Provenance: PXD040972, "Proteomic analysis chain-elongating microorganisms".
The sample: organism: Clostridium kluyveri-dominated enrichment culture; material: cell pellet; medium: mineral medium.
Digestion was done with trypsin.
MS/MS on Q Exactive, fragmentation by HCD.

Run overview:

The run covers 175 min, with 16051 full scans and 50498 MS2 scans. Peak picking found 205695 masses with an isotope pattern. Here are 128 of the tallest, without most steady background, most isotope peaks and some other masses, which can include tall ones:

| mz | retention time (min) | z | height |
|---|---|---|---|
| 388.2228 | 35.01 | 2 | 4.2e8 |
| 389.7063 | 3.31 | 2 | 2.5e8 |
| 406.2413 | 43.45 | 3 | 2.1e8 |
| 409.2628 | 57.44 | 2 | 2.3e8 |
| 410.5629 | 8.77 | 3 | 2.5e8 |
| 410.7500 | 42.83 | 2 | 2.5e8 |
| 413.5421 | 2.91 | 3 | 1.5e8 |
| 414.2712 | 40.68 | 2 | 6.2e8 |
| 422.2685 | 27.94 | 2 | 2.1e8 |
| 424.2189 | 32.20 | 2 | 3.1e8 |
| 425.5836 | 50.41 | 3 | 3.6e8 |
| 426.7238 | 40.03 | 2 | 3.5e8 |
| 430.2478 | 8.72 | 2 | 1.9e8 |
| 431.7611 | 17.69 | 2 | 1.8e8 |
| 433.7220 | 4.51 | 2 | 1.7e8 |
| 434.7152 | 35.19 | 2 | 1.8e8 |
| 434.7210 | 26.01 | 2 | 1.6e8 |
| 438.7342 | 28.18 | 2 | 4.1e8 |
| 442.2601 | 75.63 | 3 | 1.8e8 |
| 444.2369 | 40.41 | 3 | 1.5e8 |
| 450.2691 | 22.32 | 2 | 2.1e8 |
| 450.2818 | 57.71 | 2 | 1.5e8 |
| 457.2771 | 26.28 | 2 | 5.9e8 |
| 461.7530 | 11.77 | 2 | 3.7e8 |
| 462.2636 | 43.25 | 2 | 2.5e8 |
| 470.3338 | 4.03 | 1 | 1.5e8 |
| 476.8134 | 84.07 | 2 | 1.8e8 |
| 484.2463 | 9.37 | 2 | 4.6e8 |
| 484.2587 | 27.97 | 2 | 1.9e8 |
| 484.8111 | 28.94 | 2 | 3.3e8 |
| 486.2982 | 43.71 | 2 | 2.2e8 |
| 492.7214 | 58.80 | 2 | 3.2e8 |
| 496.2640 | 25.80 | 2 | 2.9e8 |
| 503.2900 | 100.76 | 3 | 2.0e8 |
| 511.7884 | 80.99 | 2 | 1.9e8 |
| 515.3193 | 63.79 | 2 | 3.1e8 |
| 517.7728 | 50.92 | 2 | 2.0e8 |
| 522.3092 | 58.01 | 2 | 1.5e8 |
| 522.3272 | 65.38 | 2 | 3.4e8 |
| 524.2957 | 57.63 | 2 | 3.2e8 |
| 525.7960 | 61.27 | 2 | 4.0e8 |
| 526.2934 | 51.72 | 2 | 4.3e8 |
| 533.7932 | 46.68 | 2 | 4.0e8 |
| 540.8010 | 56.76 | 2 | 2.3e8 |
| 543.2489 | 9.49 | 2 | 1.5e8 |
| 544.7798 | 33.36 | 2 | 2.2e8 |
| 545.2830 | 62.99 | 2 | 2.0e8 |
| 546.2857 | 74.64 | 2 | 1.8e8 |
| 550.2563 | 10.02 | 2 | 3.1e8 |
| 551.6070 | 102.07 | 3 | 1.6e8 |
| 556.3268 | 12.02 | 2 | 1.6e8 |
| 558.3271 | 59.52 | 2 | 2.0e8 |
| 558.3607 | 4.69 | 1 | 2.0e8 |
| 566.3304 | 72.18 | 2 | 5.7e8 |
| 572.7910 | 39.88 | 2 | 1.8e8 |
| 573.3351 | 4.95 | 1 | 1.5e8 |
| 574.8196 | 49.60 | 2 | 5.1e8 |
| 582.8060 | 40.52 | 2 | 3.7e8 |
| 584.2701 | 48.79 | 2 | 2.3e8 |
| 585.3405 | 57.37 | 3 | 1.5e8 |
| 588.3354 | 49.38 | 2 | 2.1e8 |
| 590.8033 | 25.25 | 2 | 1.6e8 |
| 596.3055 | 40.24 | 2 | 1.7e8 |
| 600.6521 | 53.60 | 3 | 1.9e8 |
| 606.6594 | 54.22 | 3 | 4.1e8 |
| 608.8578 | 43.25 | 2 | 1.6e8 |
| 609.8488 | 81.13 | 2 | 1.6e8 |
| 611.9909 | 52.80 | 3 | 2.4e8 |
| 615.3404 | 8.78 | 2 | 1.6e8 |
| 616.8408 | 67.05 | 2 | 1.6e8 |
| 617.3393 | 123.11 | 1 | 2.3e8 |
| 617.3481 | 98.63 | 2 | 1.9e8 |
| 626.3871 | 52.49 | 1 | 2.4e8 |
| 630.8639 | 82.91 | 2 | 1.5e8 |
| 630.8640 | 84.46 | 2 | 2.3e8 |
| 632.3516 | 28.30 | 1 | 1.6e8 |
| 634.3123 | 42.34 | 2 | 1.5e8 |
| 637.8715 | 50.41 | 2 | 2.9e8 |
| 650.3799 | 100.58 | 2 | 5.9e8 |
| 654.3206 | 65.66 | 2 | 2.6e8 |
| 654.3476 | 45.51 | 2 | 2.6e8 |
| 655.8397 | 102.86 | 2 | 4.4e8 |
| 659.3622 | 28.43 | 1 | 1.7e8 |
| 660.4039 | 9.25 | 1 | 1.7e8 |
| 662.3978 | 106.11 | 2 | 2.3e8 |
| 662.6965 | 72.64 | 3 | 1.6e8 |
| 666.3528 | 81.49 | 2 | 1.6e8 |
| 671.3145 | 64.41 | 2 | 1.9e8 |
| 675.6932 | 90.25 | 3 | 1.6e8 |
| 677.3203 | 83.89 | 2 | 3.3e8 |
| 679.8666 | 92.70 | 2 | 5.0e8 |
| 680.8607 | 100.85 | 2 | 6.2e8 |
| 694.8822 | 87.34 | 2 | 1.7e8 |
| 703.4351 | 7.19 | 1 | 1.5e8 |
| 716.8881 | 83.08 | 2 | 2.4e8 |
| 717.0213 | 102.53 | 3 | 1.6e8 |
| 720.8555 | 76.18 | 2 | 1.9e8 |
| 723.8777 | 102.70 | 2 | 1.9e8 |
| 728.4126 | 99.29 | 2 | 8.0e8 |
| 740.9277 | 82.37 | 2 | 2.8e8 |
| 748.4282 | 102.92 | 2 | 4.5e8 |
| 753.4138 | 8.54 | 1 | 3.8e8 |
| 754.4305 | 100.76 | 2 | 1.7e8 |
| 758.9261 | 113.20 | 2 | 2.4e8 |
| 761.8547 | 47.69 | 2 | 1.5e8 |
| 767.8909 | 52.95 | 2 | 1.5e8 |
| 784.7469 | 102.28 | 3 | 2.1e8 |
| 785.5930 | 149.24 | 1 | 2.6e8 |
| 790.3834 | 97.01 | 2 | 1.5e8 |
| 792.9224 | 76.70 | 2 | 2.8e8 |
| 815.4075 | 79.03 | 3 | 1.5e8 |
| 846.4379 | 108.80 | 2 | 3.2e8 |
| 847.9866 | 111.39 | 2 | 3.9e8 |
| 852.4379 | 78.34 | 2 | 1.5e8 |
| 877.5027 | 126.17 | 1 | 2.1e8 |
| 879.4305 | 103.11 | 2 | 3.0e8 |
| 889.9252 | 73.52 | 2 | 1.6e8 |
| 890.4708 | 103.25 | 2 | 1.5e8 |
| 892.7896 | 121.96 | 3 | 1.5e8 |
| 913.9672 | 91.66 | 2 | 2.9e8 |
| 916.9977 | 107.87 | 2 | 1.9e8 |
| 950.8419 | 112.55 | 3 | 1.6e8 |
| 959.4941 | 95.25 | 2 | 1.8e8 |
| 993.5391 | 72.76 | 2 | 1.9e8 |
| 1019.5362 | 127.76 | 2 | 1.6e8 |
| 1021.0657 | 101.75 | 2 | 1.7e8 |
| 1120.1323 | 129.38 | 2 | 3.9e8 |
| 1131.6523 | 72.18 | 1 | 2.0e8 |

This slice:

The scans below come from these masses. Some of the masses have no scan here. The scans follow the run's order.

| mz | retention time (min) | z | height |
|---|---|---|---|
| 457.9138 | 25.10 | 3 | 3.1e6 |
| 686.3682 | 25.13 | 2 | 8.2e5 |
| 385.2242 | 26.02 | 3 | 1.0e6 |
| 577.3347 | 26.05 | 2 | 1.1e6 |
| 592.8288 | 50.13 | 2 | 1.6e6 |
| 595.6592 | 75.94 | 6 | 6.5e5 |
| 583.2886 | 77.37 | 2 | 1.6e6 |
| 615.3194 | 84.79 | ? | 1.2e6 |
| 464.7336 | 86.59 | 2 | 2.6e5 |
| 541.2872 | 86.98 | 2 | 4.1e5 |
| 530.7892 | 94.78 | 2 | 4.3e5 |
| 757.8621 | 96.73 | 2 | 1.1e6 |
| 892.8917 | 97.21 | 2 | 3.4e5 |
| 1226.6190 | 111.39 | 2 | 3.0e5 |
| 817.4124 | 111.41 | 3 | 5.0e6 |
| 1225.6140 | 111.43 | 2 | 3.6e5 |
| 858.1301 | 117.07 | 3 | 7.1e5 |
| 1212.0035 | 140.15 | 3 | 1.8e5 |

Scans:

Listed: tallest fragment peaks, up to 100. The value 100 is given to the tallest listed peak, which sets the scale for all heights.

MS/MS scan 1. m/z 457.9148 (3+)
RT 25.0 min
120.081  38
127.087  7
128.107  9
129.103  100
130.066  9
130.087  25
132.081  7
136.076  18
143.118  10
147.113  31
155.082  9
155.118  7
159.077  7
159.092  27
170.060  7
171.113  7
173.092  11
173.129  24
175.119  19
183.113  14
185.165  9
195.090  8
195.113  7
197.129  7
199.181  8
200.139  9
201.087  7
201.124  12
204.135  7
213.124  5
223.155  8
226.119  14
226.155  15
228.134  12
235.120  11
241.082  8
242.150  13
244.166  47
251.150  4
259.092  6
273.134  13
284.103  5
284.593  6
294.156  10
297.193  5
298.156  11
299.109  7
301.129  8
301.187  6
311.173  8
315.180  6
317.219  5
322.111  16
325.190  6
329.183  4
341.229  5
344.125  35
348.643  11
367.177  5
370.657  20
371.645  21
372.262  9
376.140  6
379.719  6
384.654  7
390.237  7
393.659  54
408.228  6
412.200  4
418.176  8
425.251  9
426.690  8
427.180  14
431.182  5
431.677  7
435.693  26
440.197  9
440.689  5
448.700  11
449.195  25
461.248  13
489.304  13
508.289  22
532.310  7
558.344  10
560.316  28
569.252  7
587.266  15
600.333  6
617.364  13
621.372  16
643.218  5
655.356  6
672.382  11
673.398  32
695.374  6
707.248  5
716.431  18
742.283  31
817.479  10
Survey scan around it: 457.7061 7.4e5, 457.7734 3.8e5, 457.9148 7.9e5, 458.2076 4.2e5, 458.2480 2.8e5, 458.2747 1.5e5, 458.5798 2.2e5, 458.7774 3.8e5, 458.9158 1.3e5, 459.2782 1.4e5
Best candidate: KAEEELNWKPK [0.99]
Ions assigned:
- 147.113: y1
- 244.166: y2
- 372.262: y3
- 558.344: y4
- 672.382: y5
- 200.139: b2
- 329.183: b3
- 587.266: b5
- 129.103: y1-H2O
- 130.087: y1-NH3
- 226.155: y2-H2O
- 655.356: y5-NH3
- 183.113: b2-NH3
- 311.173: b3-H2O
- 569.252: b5-H2O
- 301.187: a3
- 159.092: immonium W
Looks chimeric with: KAPGAVGPYSQAVK (3+, m/z 458.26): b3 297.193, y3 317.219, b5 425.251, y5 532.310, y6 695.374

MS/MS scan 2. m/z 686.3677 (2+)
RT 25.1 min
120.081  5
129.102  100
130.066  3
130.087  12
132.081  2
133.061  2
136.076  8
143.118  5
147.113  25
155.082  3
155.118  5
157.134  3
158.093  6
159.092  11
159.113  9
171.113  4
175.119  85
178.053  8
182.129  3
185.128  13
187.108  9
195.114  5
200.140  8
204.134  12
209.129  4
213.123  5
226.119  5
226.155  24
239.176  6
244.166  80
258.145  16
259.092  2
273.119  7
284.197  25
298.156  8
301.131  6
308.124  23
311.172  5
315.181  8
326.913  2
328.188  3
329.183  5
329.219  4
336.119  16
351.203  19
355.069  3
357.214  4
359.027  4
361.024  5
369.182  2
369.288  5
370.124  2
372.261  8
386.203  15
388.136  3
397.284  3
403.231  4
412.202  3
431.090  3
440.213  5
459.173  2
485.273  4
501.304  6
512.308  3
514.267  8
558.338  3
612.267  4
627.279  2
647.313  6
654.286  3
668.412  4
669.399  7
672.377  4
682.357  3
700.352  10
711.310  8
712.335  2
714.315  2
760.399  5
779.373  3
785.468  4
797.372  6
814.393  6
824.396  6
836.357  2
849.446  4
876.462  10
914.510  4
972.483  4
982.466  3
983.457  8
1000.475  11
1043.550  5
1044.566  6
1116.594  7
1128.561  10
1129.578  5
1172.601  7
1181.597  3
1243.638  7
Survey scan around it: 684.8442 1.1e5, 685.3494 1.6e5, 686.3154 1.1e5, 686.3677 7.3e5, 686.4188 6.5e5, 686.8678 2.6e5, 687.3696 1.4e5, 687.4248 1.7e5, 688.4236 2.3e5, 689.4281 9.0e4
The same neutral mass as scan 1, at another charge and at about the same time. Recurring here: scan 1's b2, b3, y1, y2, y3, y4 and y5.
Best candidate: KAEEELNWKPK [0.99]
Ions assigned:
- 147.113: y1
- 244.166: y2
- 372.261: y3
- 558.338: y4
- 672.377: y5
- 785.468: y6
- 914.510: y7
- 1043.550: y8
- 1172.601: y9
- 1243.638: y10
- 200.140: b2
- 329.183: b3
- 700.352: b6
- 814.393: b7
- 1000.475: b8
- 1128.561: b9
- 129.102: y1-H2O
- 130.087: y1-NH3
- 226.155: y2-H2O
- 182.129: b2-H2O
- 311.172: b3-H2O
- 440.213: b4-H2O
- 797.372: b7-NH3
- 982.466: b8-H2O
- 983.457: b8-NH3
- 972.483: a8
- 370.124: internal EEE-H2O
- 388.136: internal EEE
- 459.173: internal AEEE
- 159.092: immonium W

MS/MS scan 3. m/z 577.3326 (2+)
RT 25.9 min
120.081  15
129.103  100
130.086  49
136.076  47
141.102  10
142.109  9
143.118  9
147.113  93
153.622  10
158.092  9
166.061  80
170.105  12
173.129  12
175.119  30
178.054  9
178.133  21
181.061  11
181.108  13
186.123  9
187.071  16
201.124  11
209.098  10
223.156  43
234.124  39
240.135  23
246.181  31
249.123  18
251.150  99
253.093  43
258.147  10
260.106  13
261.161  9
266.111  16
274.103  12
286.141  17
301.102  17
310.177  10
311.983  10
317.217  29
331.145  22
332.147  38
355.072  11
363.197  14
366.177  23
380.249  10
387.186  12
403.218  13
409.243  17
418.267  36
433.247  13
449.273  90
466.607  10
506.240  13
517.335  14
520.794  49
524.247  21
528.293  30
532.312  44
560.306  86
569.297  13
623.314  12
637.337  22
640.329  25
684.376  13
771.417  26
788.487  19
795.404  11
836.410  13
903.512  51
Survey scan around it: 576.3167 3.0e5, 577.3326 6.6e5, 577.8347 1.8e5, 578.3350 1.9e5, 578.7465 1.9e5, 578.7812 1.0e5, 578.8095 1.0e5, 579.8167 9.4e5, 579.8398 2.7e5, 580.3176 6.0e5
Best candidate: IHDSAIVTAVK [0.99]
Ions assigned:
- 147.113: y1
- 246.181: y2
- 317.217: y3
- 418.267: y4
- 517.335: y5
- 788.487: y8
- 903.512: y9
- 520.794: y10++
- 251.150: b2
- 366.177: b3
- 524.247: b5
- 637.337: b6
- 129.103: y1-H2O
- 130.086: y1-NH3
- 506.240: b5-H2O
- 223.156: a2
- 274.103: internal DSA
- 387.186: internal DSAI

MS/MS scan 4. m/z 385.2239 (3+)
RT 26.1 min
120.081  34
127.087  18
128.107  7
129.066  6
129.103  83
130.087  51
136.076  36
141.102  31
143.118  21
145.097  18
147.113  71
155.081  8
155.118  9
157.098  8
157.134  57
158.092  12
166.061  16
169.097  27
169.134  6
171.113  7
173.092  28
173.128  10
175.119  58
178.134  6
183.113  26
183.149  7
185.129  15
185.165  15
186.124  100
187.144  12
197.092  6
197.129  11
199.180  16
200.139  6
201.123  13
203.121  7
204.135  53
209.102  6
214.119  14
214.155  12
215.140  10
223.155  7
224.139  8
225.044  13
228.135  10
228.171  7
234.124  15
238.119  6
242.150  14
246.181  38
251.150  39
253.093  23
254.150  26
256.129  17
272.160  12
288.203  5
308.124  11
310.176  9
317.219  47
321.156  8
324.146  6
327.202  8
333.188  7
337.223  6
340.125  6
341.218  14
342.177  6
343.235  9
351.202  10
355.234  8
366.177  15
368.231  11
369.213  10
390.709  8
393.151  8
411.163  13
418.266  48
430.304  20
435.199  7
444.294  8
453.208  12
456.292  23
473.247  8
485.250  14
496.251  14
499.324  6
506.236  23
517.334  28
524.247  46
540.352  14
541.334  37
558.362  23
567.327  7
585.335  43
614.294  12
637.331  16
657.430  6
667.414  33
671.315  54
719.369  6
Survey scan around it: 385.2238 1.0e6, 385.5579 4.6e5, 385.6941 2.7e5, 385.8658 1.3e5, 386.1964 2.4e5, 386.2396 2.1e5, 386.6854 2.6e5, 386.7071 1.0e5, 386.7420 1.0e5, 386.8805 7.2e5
Same neutral mass as scan 3, in a different charge state and at about the same time. The peaks in common include that scan's b3, b5, b6, y1, y2, y3, y4 and y5.
Best candidate: IHDSAIVTAVK [0.99]
Ions assigned:
- 147.113: y1
- 246.181: y2
- 317.219: y3
- 418.266: y4
- 517.334: y5
- 251.150: b2
- 366.177: b3
- 453.208: b4
- 524.247: b5
- 637.331: b6
- 129.103: y1-H2O
- 130.087: y1-NH3
- 228.171: y2-H2O
- 201.123: y4-NH3++
- 499.324: y5-H2O
- 435.199: b4-H2O
- 506.236: b5-H2O
- 223.155: a2
- 496.251: a5
- 254.150: internal SAI-H2O
- 272.160: internal SAI
- 340.125: internal HDS
- 411.163: internal HDSA

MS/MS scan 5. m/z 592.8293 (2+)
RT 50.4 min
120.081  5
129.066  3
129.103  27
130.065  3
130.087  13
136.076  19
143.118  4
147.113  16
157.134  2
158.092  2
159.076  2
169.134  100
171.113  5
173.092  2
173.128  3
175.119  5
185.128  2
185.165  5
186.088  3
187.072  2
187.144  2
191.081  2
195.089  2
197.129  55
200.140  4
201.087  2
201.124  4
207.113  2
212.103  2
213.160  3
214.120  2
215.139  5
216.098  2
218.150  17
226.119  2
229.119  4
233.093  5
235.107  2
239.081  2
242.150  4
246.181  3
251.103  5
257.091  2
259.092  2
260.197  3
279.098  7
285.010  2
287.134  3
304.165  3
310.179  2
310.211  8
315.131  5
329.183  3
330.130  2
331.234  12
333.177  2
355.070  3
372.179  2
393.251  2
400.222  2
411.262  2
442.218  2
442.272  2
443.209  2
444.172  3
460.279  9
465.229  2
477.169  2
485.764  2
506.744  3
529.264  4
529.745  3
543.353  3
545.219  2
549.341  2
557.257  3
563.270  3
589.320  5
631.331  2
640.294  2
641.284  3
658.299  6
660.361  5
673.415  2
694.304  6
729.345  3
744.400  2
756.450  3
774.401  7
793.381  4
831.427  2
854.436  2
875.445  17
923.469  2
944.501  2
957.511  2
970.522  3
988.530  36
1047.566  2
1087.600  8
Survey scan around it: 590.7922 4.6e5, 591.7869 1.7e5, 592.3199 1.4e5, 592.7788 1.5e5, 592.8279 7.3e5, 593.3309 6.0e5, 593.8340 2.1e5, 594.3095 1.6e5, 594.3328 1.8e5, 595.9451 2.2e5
Best candidate: PVLTNAEELAK [0.99]
Ions assigned:
- 147.113: y1
- 218.150: y2
- 331.234: y3
- 460.279: y4
- 589.320: y5
- 660.361: y6
- 774.401: y7
- 875.445: y8
- 988.530: y9
- 1087.600: y10
- 197.129: b2
- 310.211: b3
- 411.262: b4
- 854.436: b8
- 129.103: y1-H2O
- 130.087: y1-NH3
- 200.140: y2-H2O
- 201.124: y2-NH3
- 442.272: y4-H2O
- 970.522: y9-H2O
- 485.764: y9-H2O++
- 393.251: b4-H2O
- 169.134: a2
- 157.134: internal LA-CO
- 158.092: internal NA-CO
- 173.092: internal AE-CO
- 185.128: internal LA
- 185.165: internal VL-CO
- 186.088: internal NA
- 187.144: internal LT-CO
- 201.087: internal AE
- 213.160: internal VL
- 215.139: internal LT
- 216.098: internal TN
- 259.092: internal EE
- 287.134: internal TNA
- 315.131: internal NAE
- 329.183: internal LTN
- 330.130: internal AEE
- 372.179: internal EEL
- 400.222: internal LTNA
- 444.172: internal NAEE

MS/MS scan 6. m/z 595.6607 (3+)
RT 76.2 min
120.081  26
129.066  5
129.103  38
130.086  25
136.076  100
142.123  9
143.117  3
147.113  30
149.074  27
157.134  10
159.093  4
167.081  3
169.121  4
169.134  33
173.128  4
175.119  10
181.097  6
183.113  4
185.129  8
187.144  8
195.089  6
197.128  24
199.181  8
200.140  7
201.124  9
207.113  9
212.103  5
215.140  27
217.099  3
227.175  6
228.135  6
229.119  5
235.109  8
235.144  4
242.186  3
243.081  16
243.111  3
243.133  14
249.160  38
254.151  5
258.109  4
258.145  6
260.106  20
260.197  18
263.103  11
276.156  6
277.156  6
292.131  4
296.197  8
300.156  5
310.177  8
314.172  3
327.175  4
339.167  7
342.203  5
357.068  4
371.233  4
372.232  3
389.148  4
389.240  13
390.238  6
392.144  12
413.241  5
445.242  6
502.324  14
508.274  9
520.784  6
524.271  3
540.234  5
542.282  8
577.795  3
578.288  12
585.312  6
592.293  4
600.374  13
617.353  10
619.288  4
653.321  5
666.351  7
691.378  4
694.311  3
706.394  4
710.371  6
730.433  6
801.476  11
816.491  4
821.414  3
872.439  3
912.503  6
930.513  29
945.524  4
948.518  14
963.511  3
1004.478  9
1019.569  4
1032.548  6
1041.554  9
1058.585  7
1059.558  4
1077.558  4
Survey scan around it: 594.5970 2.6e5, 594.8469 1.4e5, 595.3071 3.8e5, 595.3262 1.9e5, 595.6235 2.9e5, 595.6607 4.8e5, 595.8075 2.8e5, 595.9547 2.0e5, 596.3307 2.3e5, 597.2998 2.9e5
Best candidate: VPVVYGHSESINIELK selected as M+1 [0.99]
Ions assigned:
- 147.113: y1
- 260.197: y2
- 389.240: y3
- 502.324: y4
- 945.524: y8
- 1032.548: y9
- 585.312: y10++
- 197.128: b2
- 296.197: b3
- 129.103: y1-H2O
- 130.086: y1-NH3
- 242.186: y2-H2O
- 371.233: y3-H2O
- 508.274: y9-NH3++
- 169.134: a2
- 136.076: immonium Y

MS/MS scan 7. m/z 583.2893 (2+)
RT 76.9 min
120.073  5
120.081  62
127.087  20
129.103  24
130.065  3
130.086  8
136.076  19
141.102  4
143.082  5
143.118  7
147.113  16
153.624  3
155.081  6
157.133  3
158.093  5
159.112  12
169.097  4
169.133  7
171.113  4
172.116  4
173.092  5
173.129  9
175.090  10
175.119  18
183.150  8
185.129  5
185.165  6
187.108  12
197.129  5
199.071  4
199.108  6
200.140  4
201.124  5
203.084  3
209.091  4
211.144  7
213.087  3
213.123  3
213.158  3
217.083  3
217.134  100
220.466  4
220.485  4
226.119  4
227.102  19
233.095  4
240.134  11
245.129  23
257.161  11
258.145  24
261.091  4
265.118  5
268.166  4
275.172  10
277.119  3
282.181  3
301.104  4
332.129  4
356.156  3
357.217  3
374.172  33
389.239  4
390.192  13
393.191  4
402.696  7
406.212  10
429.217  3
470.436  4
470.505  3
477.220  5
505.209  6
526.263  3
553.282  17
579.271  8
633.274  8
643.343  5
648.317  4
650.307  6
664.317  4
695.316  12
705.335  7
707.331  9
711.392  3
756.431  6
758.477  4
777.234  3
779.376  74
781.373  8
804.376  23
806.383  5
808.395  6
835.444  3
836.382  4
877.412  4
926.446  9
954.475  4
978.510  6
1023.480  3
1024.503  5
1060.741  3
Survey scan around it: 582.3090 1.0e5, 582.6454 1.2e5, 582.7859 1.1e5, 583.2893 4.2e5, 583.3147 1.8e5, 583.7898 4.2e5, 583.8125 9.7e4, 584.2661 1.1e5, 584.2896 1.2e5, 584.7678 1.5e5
Best candidate: AAPFPEFMQK [0.99]
Ions assigned:
- 147.113: y1
- 275.172: y2
- 406.212: y3
- 553.282: y4
- 779.376: y6
- 390.192: y6++
- 926.446: y7
- 143.082: b2
- 240.134: b3
- 129.103: y1-H2O
- 130.086: y1-NH3
- 257.161: y2-H2O
- 258.145: y2-NH3
- 664.317: y5-H2O
- 374.172: internal FPE
- 505.209: internal PEFM
- 633.274: internal PEFMQ
- 120.081: immonium F

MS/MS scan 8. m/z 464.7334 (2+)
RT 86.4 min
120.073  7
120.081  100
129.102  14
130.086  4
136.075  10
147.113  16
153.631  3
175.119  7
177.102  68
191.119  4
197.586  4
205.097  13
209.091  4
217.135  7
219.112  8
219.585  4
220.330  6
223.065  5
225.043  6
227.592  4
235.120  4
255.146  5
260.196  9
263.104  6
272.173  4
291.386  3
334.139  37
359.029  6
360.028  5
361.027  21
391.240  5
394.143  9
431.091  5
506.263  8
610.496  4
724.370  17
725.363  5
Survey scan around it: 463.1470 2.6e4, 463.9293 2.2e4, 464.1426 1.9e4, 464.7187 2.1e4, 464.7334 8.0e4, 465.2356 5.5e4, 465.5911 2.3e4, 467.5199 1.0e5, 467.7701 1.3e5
Best candidate: GFAFDMIK [0.98]
Ions assigned:
- 147.113: y1
- 260.196: y2
- 391.240: y3
- 506.263: y4
- 724.370: y6
- 205.097: b2
- 129.102: y1-H2O
- 130.086: y1-NH3
- 177.102: a2
- 191.119: internal FA-CO
- 219.112: internal FA
- 263.104: internal FD
- 334.139: internal AFD
- 394.143: internal FDM
- 120.081: immonium F

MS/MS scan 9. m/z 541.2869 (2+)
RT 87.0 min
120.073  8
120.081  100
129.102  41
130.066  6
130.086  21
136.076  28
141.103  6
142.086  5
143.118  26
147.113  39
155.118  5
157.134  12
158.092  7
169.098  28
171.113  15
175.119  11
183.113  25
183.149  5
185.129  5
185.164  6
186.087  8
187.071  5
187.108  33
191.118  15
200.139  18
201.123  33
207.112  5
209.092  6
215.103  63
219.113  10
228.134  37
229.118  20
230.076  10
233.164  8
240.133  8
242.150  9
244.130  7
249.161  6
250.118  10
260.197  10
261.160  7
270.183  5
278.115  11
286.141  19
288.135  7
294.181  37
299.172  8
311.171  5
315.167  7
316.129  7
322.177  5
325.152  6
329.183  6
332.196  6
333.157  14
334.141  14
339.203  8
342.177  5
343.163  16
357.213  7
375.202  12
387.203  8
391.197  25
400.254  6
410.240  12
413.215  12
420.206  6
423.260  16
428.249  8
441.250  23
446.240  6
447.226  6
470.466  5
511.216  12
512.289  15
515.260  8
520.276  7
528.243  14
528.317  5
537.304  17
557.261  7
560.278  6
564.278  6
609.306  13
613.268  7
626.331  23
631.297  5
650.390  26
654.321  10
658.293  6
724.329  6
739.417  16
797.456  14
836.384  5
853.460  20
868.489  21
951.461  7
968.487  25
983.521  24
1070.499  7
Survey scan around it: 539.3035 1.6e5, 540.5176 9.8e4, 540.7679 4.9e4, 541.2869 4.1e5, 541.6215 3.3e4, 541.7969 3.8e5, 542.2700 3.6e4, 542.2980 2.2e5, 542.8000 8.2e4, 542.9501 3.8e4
Best candidate: IDNLNAFFK [0.99]
Ions assigned:
- 147.113: y1
- 294.181: y2
- 441.250: y3
- 512.289: y4
- 626.331: y5
- 739.417: y6
- 853.460: y7
- 968.487: y8
- 229.118: b2
- 343.163: b3
- 129.102: y1-H2O
- 130.086: y1-NH3
- 609.306: y5-NH3
- 951.461: y8-NH3
- 325.152: b3-H2O
- 201.123: a2
- 315.167: a3
- 299.172: internal LNA
- 333.157: internal NAF
- 342.177: internal NLN
- 413.215: internal NLNA
- 446.240: internal LNAF
- 120.081: immonium F
Looks chimeric with: VDAFLNYIK (2+, m/z 541.80): b2 215.103, y2 260.197, b3 286.141, y3 423.260, y4 537.304, y5 650.390, y6 797.456, y7 868.489, y8 983.521

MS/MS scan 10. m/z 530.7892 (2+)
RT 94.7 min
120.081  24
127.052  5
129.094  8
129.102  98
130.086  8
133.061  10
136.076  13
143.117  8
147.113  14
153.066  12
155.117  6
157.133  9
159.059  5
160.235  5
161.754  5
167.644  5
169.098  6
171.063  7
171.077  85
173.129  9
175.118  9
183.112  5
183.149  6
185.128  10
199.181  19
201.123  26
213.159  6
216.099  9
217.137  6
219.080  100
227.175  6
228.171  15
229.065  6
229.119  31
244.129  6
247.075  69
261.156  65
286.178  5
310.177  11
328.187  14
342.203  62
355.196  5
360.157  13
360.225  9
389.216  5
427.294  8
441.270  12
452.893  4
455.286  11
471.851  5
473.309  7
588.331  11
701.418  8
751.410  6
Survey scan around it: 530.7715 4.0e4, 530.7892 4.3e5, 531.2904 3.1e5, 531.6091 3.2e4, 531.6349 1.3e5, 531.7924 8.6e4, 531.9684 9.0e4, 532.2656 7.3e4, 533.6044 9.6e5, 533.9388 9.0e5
Best candidate: DMLLDLVKN [0.99]
Ions assigned:
- 133.061: y1
- 261.156: y2
- 360.225: y3
- 473.309: y4
- 588.331: y5
- 701.418: y6
- 247.075: b2
- 360.157: b3
- 244.129: y2-NH3
- 229.065: b2-H2O
- 219.080: a2
- 328.187: internal DLV
- 342.203: internal LLD
- 441.270: internal LDLV
- 455.286: internal LLDL

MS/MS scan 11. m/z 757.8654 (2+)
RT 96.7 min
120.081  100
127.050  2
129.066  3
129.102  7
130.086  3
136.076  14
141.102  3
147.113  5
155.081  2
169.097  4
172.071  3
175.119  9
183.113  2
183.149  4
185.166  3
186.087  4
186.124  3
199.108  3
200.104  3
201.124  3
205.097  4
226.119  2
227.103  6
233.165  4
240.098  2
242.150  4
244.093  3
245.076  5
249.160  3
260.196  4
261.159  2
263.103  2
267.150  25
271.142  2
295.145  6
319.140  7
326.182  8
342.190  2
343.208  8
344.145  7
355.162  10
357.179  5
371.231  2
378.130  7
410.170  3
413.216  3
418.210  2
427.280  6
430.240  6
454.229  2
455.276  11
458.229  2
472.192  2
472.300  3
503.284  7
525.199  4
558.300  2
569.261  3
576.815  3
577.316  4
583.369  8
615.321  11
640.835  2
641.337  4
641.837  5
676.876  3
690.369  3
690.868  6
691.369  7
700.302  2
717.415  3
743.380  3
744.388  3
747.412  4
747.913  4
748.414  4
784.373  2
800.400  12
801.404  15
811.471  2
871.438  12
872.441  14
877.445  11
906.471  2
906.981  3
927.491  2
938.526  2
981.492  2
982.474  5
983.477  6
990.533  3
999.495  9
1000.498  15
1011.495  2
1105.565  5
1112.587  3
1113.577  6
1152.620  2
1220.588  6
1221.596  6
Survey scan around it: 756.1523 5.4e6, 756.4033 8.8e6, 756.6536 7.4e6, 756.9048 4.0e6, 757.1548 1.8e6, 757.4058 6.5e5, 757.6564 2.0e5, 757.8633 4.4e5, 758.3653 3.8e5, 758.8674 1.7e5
Best candidate: FFDDIC[Carbamidomethyl]TINEIK [0.99]
Ions assigned:
- 147.113: y1
- 260.196: y2
- 503.284: y4
- 717.415: y6
- 877.445: y7
- 990.533: y8
- 1105.565: y9
- 1220.588: y10
- 295.145: b2
- 410.170: b3
- 525.199: b4
- 129.102: y1-H2O
- 130.086: y1-NH3
- 371.231: y3-H2O
- 267.150: a2
- 344.145: internal DDI
- 357.179: internal INE
- 378.130: internal FDD
- 458.229: internal TINE
- 120.081: immonium F
- 1221.596: y10 iso1

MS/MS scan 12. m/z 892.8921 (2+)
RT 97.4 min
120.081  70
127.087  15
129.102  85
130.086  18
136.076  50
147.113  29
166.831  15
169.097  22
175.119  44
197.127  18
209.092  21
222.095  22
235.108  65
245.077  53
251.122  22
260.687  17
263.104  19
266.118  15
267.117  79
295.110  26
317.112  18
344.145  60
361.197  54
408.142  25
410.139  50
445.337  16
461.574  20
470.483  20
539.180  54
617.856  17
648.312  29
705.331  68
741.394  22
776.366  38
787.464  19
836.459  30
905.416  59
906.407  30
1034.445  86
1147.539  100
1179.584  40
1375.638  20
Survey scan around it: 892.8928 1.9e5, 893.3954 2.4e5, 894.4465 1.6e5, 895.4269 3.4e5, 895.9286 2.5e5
Best candidate: MYDEVLEEAGGTEWR [0.99]
Ions assigned:
- 175.119: y1
- 361.197: y2
- 648.312: y5
- 705.331: y6
- 776.366: y7
- 905.416: y8
- 1034.445: y9
- 1147.539: y10
- 1375.638: y12
- 295.110: b2
- 410.139: b3
- 539.180: b4
- 267.117: a2
- 245.077: internal DE
- 344.145: internal DEV
- 408.142: internal YDE
- 136.076: immonium Y

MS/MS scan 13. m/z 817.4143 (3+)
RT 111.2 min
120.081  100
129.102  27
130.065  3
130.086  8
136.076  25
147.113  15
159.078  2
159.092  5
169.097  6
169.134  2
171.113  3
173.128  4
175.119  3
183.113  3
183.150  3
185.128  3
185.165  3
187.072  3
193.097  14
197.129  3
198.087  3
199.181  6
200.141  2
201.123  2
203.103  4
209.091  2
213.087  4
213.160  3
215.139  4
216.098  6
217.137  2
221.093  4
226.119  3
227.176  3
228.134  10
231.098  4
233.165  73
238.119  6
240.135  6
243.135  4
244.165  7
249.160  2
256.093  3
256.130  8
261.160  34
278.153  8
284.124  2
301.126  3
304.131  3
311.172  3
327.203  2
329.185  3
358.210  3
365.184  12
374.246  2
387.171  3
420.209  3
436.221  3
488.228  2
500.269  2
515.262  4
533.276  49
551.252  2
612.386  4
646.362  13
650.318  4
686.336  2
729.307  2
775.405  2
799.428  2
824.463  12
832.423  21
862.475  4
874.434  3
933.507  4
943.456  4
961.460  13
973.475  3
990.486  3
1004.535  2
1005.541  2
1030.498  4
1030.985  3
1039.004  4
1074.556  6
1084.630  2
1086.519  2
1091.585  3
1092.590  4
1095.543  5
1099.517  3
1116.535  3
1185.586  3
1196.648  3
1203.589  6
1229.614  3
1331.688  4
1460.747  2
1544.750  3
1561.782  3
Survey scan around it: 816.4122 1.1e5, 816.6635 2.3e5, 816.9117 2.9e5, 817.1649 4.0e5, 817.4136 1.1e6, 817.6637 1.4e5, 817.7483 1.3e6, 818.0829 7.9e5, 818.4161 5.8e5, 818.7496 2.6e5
Best candidate: FLLNTNWTEKELEGELPASMK [0.99]
Ions assigned:
- 147.113: y1
- 278.153: y2
- 365.184: y3
- 436.221: y4
- 533.276: y5
- 646.362: y6
- 775.405: y7
- 832.423: y8
- 961.460: y9
- 1074.556: y10
- 1203.589: y11
- 1331.688: y12
- 1460.747: y13
- 1561.782: y14
- 874.434: y15++
- 1039.004: y18++
- 1095.543: y19++
- 261.160: b2
- 374.246: b3
- 990.486: b8
- 129.102: y1-H2O
- 130.086: y1-NH3
- 515.262: y5-H2O
- 943.456: y9-H2O
- 1185.586: y11-H2O
- 1544.750: y14-NH3
- 1030.498: y18-NH3++
- 1086.519: y19-H2O++
- 973.475: b8-NH3
- 1229.614: b10-H2O
- 233.165: a2
- 159.078: internal AS
- 169.097: internal PA
- 187.072: internal EG
- 198.087: internal NT-H2O
- 199.181: internal LL-CO
- 200.141: internal LN-CO
- 203.103: internal TE-CO
- 213.087: internal TE-H2O
- 215.139: internal EL-CO
- 216.098: internal NT
- 227.176: internal LL
- 228.134: internal LN
- 231.098: internal TE
- 238.119: internal PAS-H2O
- 243.135: internal EL
- 256.130: internal PAS
- 311.172: internal LNT-H2O
- 329.185: internal LNT
- 387.171: internal PASM
- 500.269: internal EKEL
- 120.081: immonium F
- 159.092: immonium W

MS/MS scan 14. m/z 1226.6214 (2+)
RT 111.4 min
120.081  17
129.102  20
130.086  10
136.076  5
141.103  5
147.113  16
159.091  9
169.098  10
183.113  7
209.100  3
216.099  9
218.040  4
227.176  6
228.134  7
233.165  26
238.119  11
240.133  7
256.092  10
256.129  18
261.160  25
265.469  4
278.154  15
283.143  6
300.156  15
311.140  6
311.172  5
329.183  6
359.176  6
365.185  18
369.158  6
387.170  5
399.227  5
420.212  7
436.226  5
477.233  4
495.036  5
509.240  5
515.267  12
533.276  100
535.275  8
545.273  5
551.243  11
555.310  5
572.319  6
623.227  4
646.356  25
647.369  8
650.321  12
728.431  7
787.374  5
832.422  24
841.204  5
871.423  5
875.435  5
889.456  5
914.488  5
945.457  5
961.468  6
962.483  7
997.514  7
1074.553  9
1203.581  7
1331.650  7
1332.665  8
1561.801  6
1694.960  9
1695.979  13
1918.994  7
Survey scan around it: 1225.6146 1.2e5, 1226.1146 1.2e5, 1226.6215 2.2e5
Best candidate: FLLNTNWTEKELEGELPASMK selected as M+2 [0.99]
Ions assigned:
- 147.113: y1
- 278.154: y2
- 365.185: y3
- 436.226: y4
- 533.276: y5
- 646.356: y6
- 832.422: y8
- 961.468: y9
- 1074.553: y10
- 1203.581: y11
- 261.160: b2
- 889.456: b7
- 129.102: y1-H2O
- 130.086: y1-NH3
- 515.267: y5-H2O
- 233.165: a2
- 141.103: internal PA-CO
- 169.098: internal PA
- 216.099: internal NT
- 227.176: internal LL
- 228.134: internal LN
- 238.119: internal PAS-H2O
- 256.129: internal PAS
- 300.156: internal LEG
- 311.172: internal LNT-H2O
- 329.183: internal LNT
- 387.170: internal PASM
- 545.273: internal WTEK
- 120.081: immonium F
- 159.091: immonium W

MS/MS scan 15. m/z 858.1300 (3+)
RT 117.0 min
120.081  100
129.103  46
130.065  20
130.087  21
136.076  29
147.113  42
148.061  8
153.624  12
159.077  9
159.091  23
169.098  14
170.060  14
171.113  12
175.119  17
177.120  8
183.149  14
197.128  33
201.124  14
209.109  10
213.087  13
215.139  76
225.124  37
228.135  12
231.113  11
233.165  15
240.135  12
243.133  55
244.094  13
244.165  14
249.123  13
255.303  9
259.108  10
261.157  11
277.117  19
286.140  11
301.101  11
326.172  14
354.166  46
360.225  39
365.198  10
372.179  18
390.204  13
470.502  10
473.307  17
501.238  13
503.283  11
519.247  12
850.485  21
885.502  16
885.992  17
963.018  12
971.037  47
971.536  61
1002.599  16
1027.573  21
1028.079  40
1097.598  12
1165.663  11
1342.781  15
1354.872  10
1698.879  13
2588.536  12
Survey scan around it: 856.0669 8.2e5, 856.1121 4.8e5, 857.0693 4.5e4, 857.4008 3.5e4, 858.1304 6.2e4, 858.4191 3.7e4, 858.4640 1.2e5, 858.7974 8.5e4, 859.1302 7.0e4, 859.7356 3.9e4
Best candidate: ELEFLGNAIENPSRPFTAILGGVK [0.90]
Ions assigned:
- 147.113: y1
- 360.225: y4
- 473.307: y5
- 1002.599: y10
- 1342.781: y13
- 885.502: y17++
- 971.037: y19++
- 1027.573: y20++
- 243.133: b2
- 372.179: b3
- 519.247: b4
- 129.103: y1-H2O
- 130.087: y1-NH3
- 225.124: b2-H2O
- 354.166: b3-H2O
- 501.238: b4-H2O
- 215.139: a2
- 171.113: internal LG
- 228.135: internal LGG
- 231.113: internal FT-H2O
- 244.094: internal EN
- 249.123: internal FT
- 259.108: internal EF-H2O
- 277.117: internal EF
- 390.204: internal LEF
- 503.283: internal LEFL
- 120.081: immonium F
- 971.536: y19++ iso1
- 1028.079: y20++ iso1

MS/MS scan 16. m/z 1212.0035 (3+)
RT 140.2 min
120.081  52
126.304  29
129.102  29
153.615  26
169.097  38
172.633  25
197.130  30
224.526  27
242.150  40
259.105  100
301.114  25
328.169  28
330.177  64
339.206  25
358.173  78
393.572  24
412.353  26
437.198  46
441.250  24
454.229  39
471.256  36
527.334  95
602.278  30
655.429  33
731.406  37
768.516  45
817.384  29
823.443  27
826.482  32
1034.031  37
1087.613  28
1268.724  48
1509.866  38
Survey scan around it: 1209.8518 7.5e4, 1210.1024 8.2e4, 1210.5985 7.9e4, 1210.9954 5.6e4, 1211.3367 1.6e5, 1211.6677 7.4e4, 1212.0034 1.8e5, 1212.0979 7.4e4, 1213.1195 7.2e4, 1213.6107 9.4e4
Best candidate: SGNVILFIDEIHTIIGAGAAEGAIDASNILKPALAR selected as M+3 [0.90]
Ions assigned:
- 527.334: y5
- 655.429: y6
- 768.516: y7
- 1268.724: y12
- 1509.866: y15
- 259.105: b3
- 358.173: b4
- 471.256: b5
- 731.406: b7
- 1087.613: y23-H2O++
- 454.229: b5-NH3
- 826.482: b8-H2O
- 330.177: a4
- 169.097: internal PA
- 242.150: internal IGA
- 120.081: immonium F

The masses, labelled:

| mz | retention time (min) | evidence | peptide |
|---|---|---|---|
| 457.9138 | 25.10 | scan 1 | KAEEELNWKPK |
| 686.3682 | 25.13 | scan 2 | KAEEELNWKPK |
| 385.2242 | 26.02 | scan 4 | IHDSAIVTAVK |
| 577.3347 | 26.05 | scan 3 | IHDSAIVTAVK |
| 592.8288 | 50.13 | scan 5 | PVLTNAEELAK |
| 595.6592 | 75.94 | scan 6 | VPVVYGHSESINIELK selected as M+1 |
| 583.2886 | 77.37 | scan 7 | AAPFPEFMQK |
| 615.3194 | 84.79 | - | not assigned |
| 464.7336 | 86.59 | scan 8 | GFAFDMIK |
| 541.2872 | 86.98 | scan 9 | IDNLNAFFK |
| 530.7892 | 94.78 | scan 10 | DMLLDLVKN |
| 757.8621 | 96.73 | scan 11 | FFDDIC[Carbamidomethyl]TINEIK |
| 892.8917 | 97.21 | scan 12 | MYDEVLEEAGGTEWR |
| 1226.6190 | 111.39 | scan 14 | FLLNTNWTEKELEGELPASMK selected as M+2 |
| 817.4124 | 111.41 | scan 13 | FLLNTNWTEKELEGELPASMK |
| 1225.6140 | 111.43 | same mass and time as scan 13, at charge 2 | FLLNTNWTEKELEGELPASMK |
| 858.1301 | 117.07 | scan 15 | ELEFLGNAIENPSRPFTAILGGVK |
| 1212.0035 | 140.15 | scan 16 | SGNVILFIDEIHTIIGAGAAEGAIDASNILKPALAR selected as M+3 |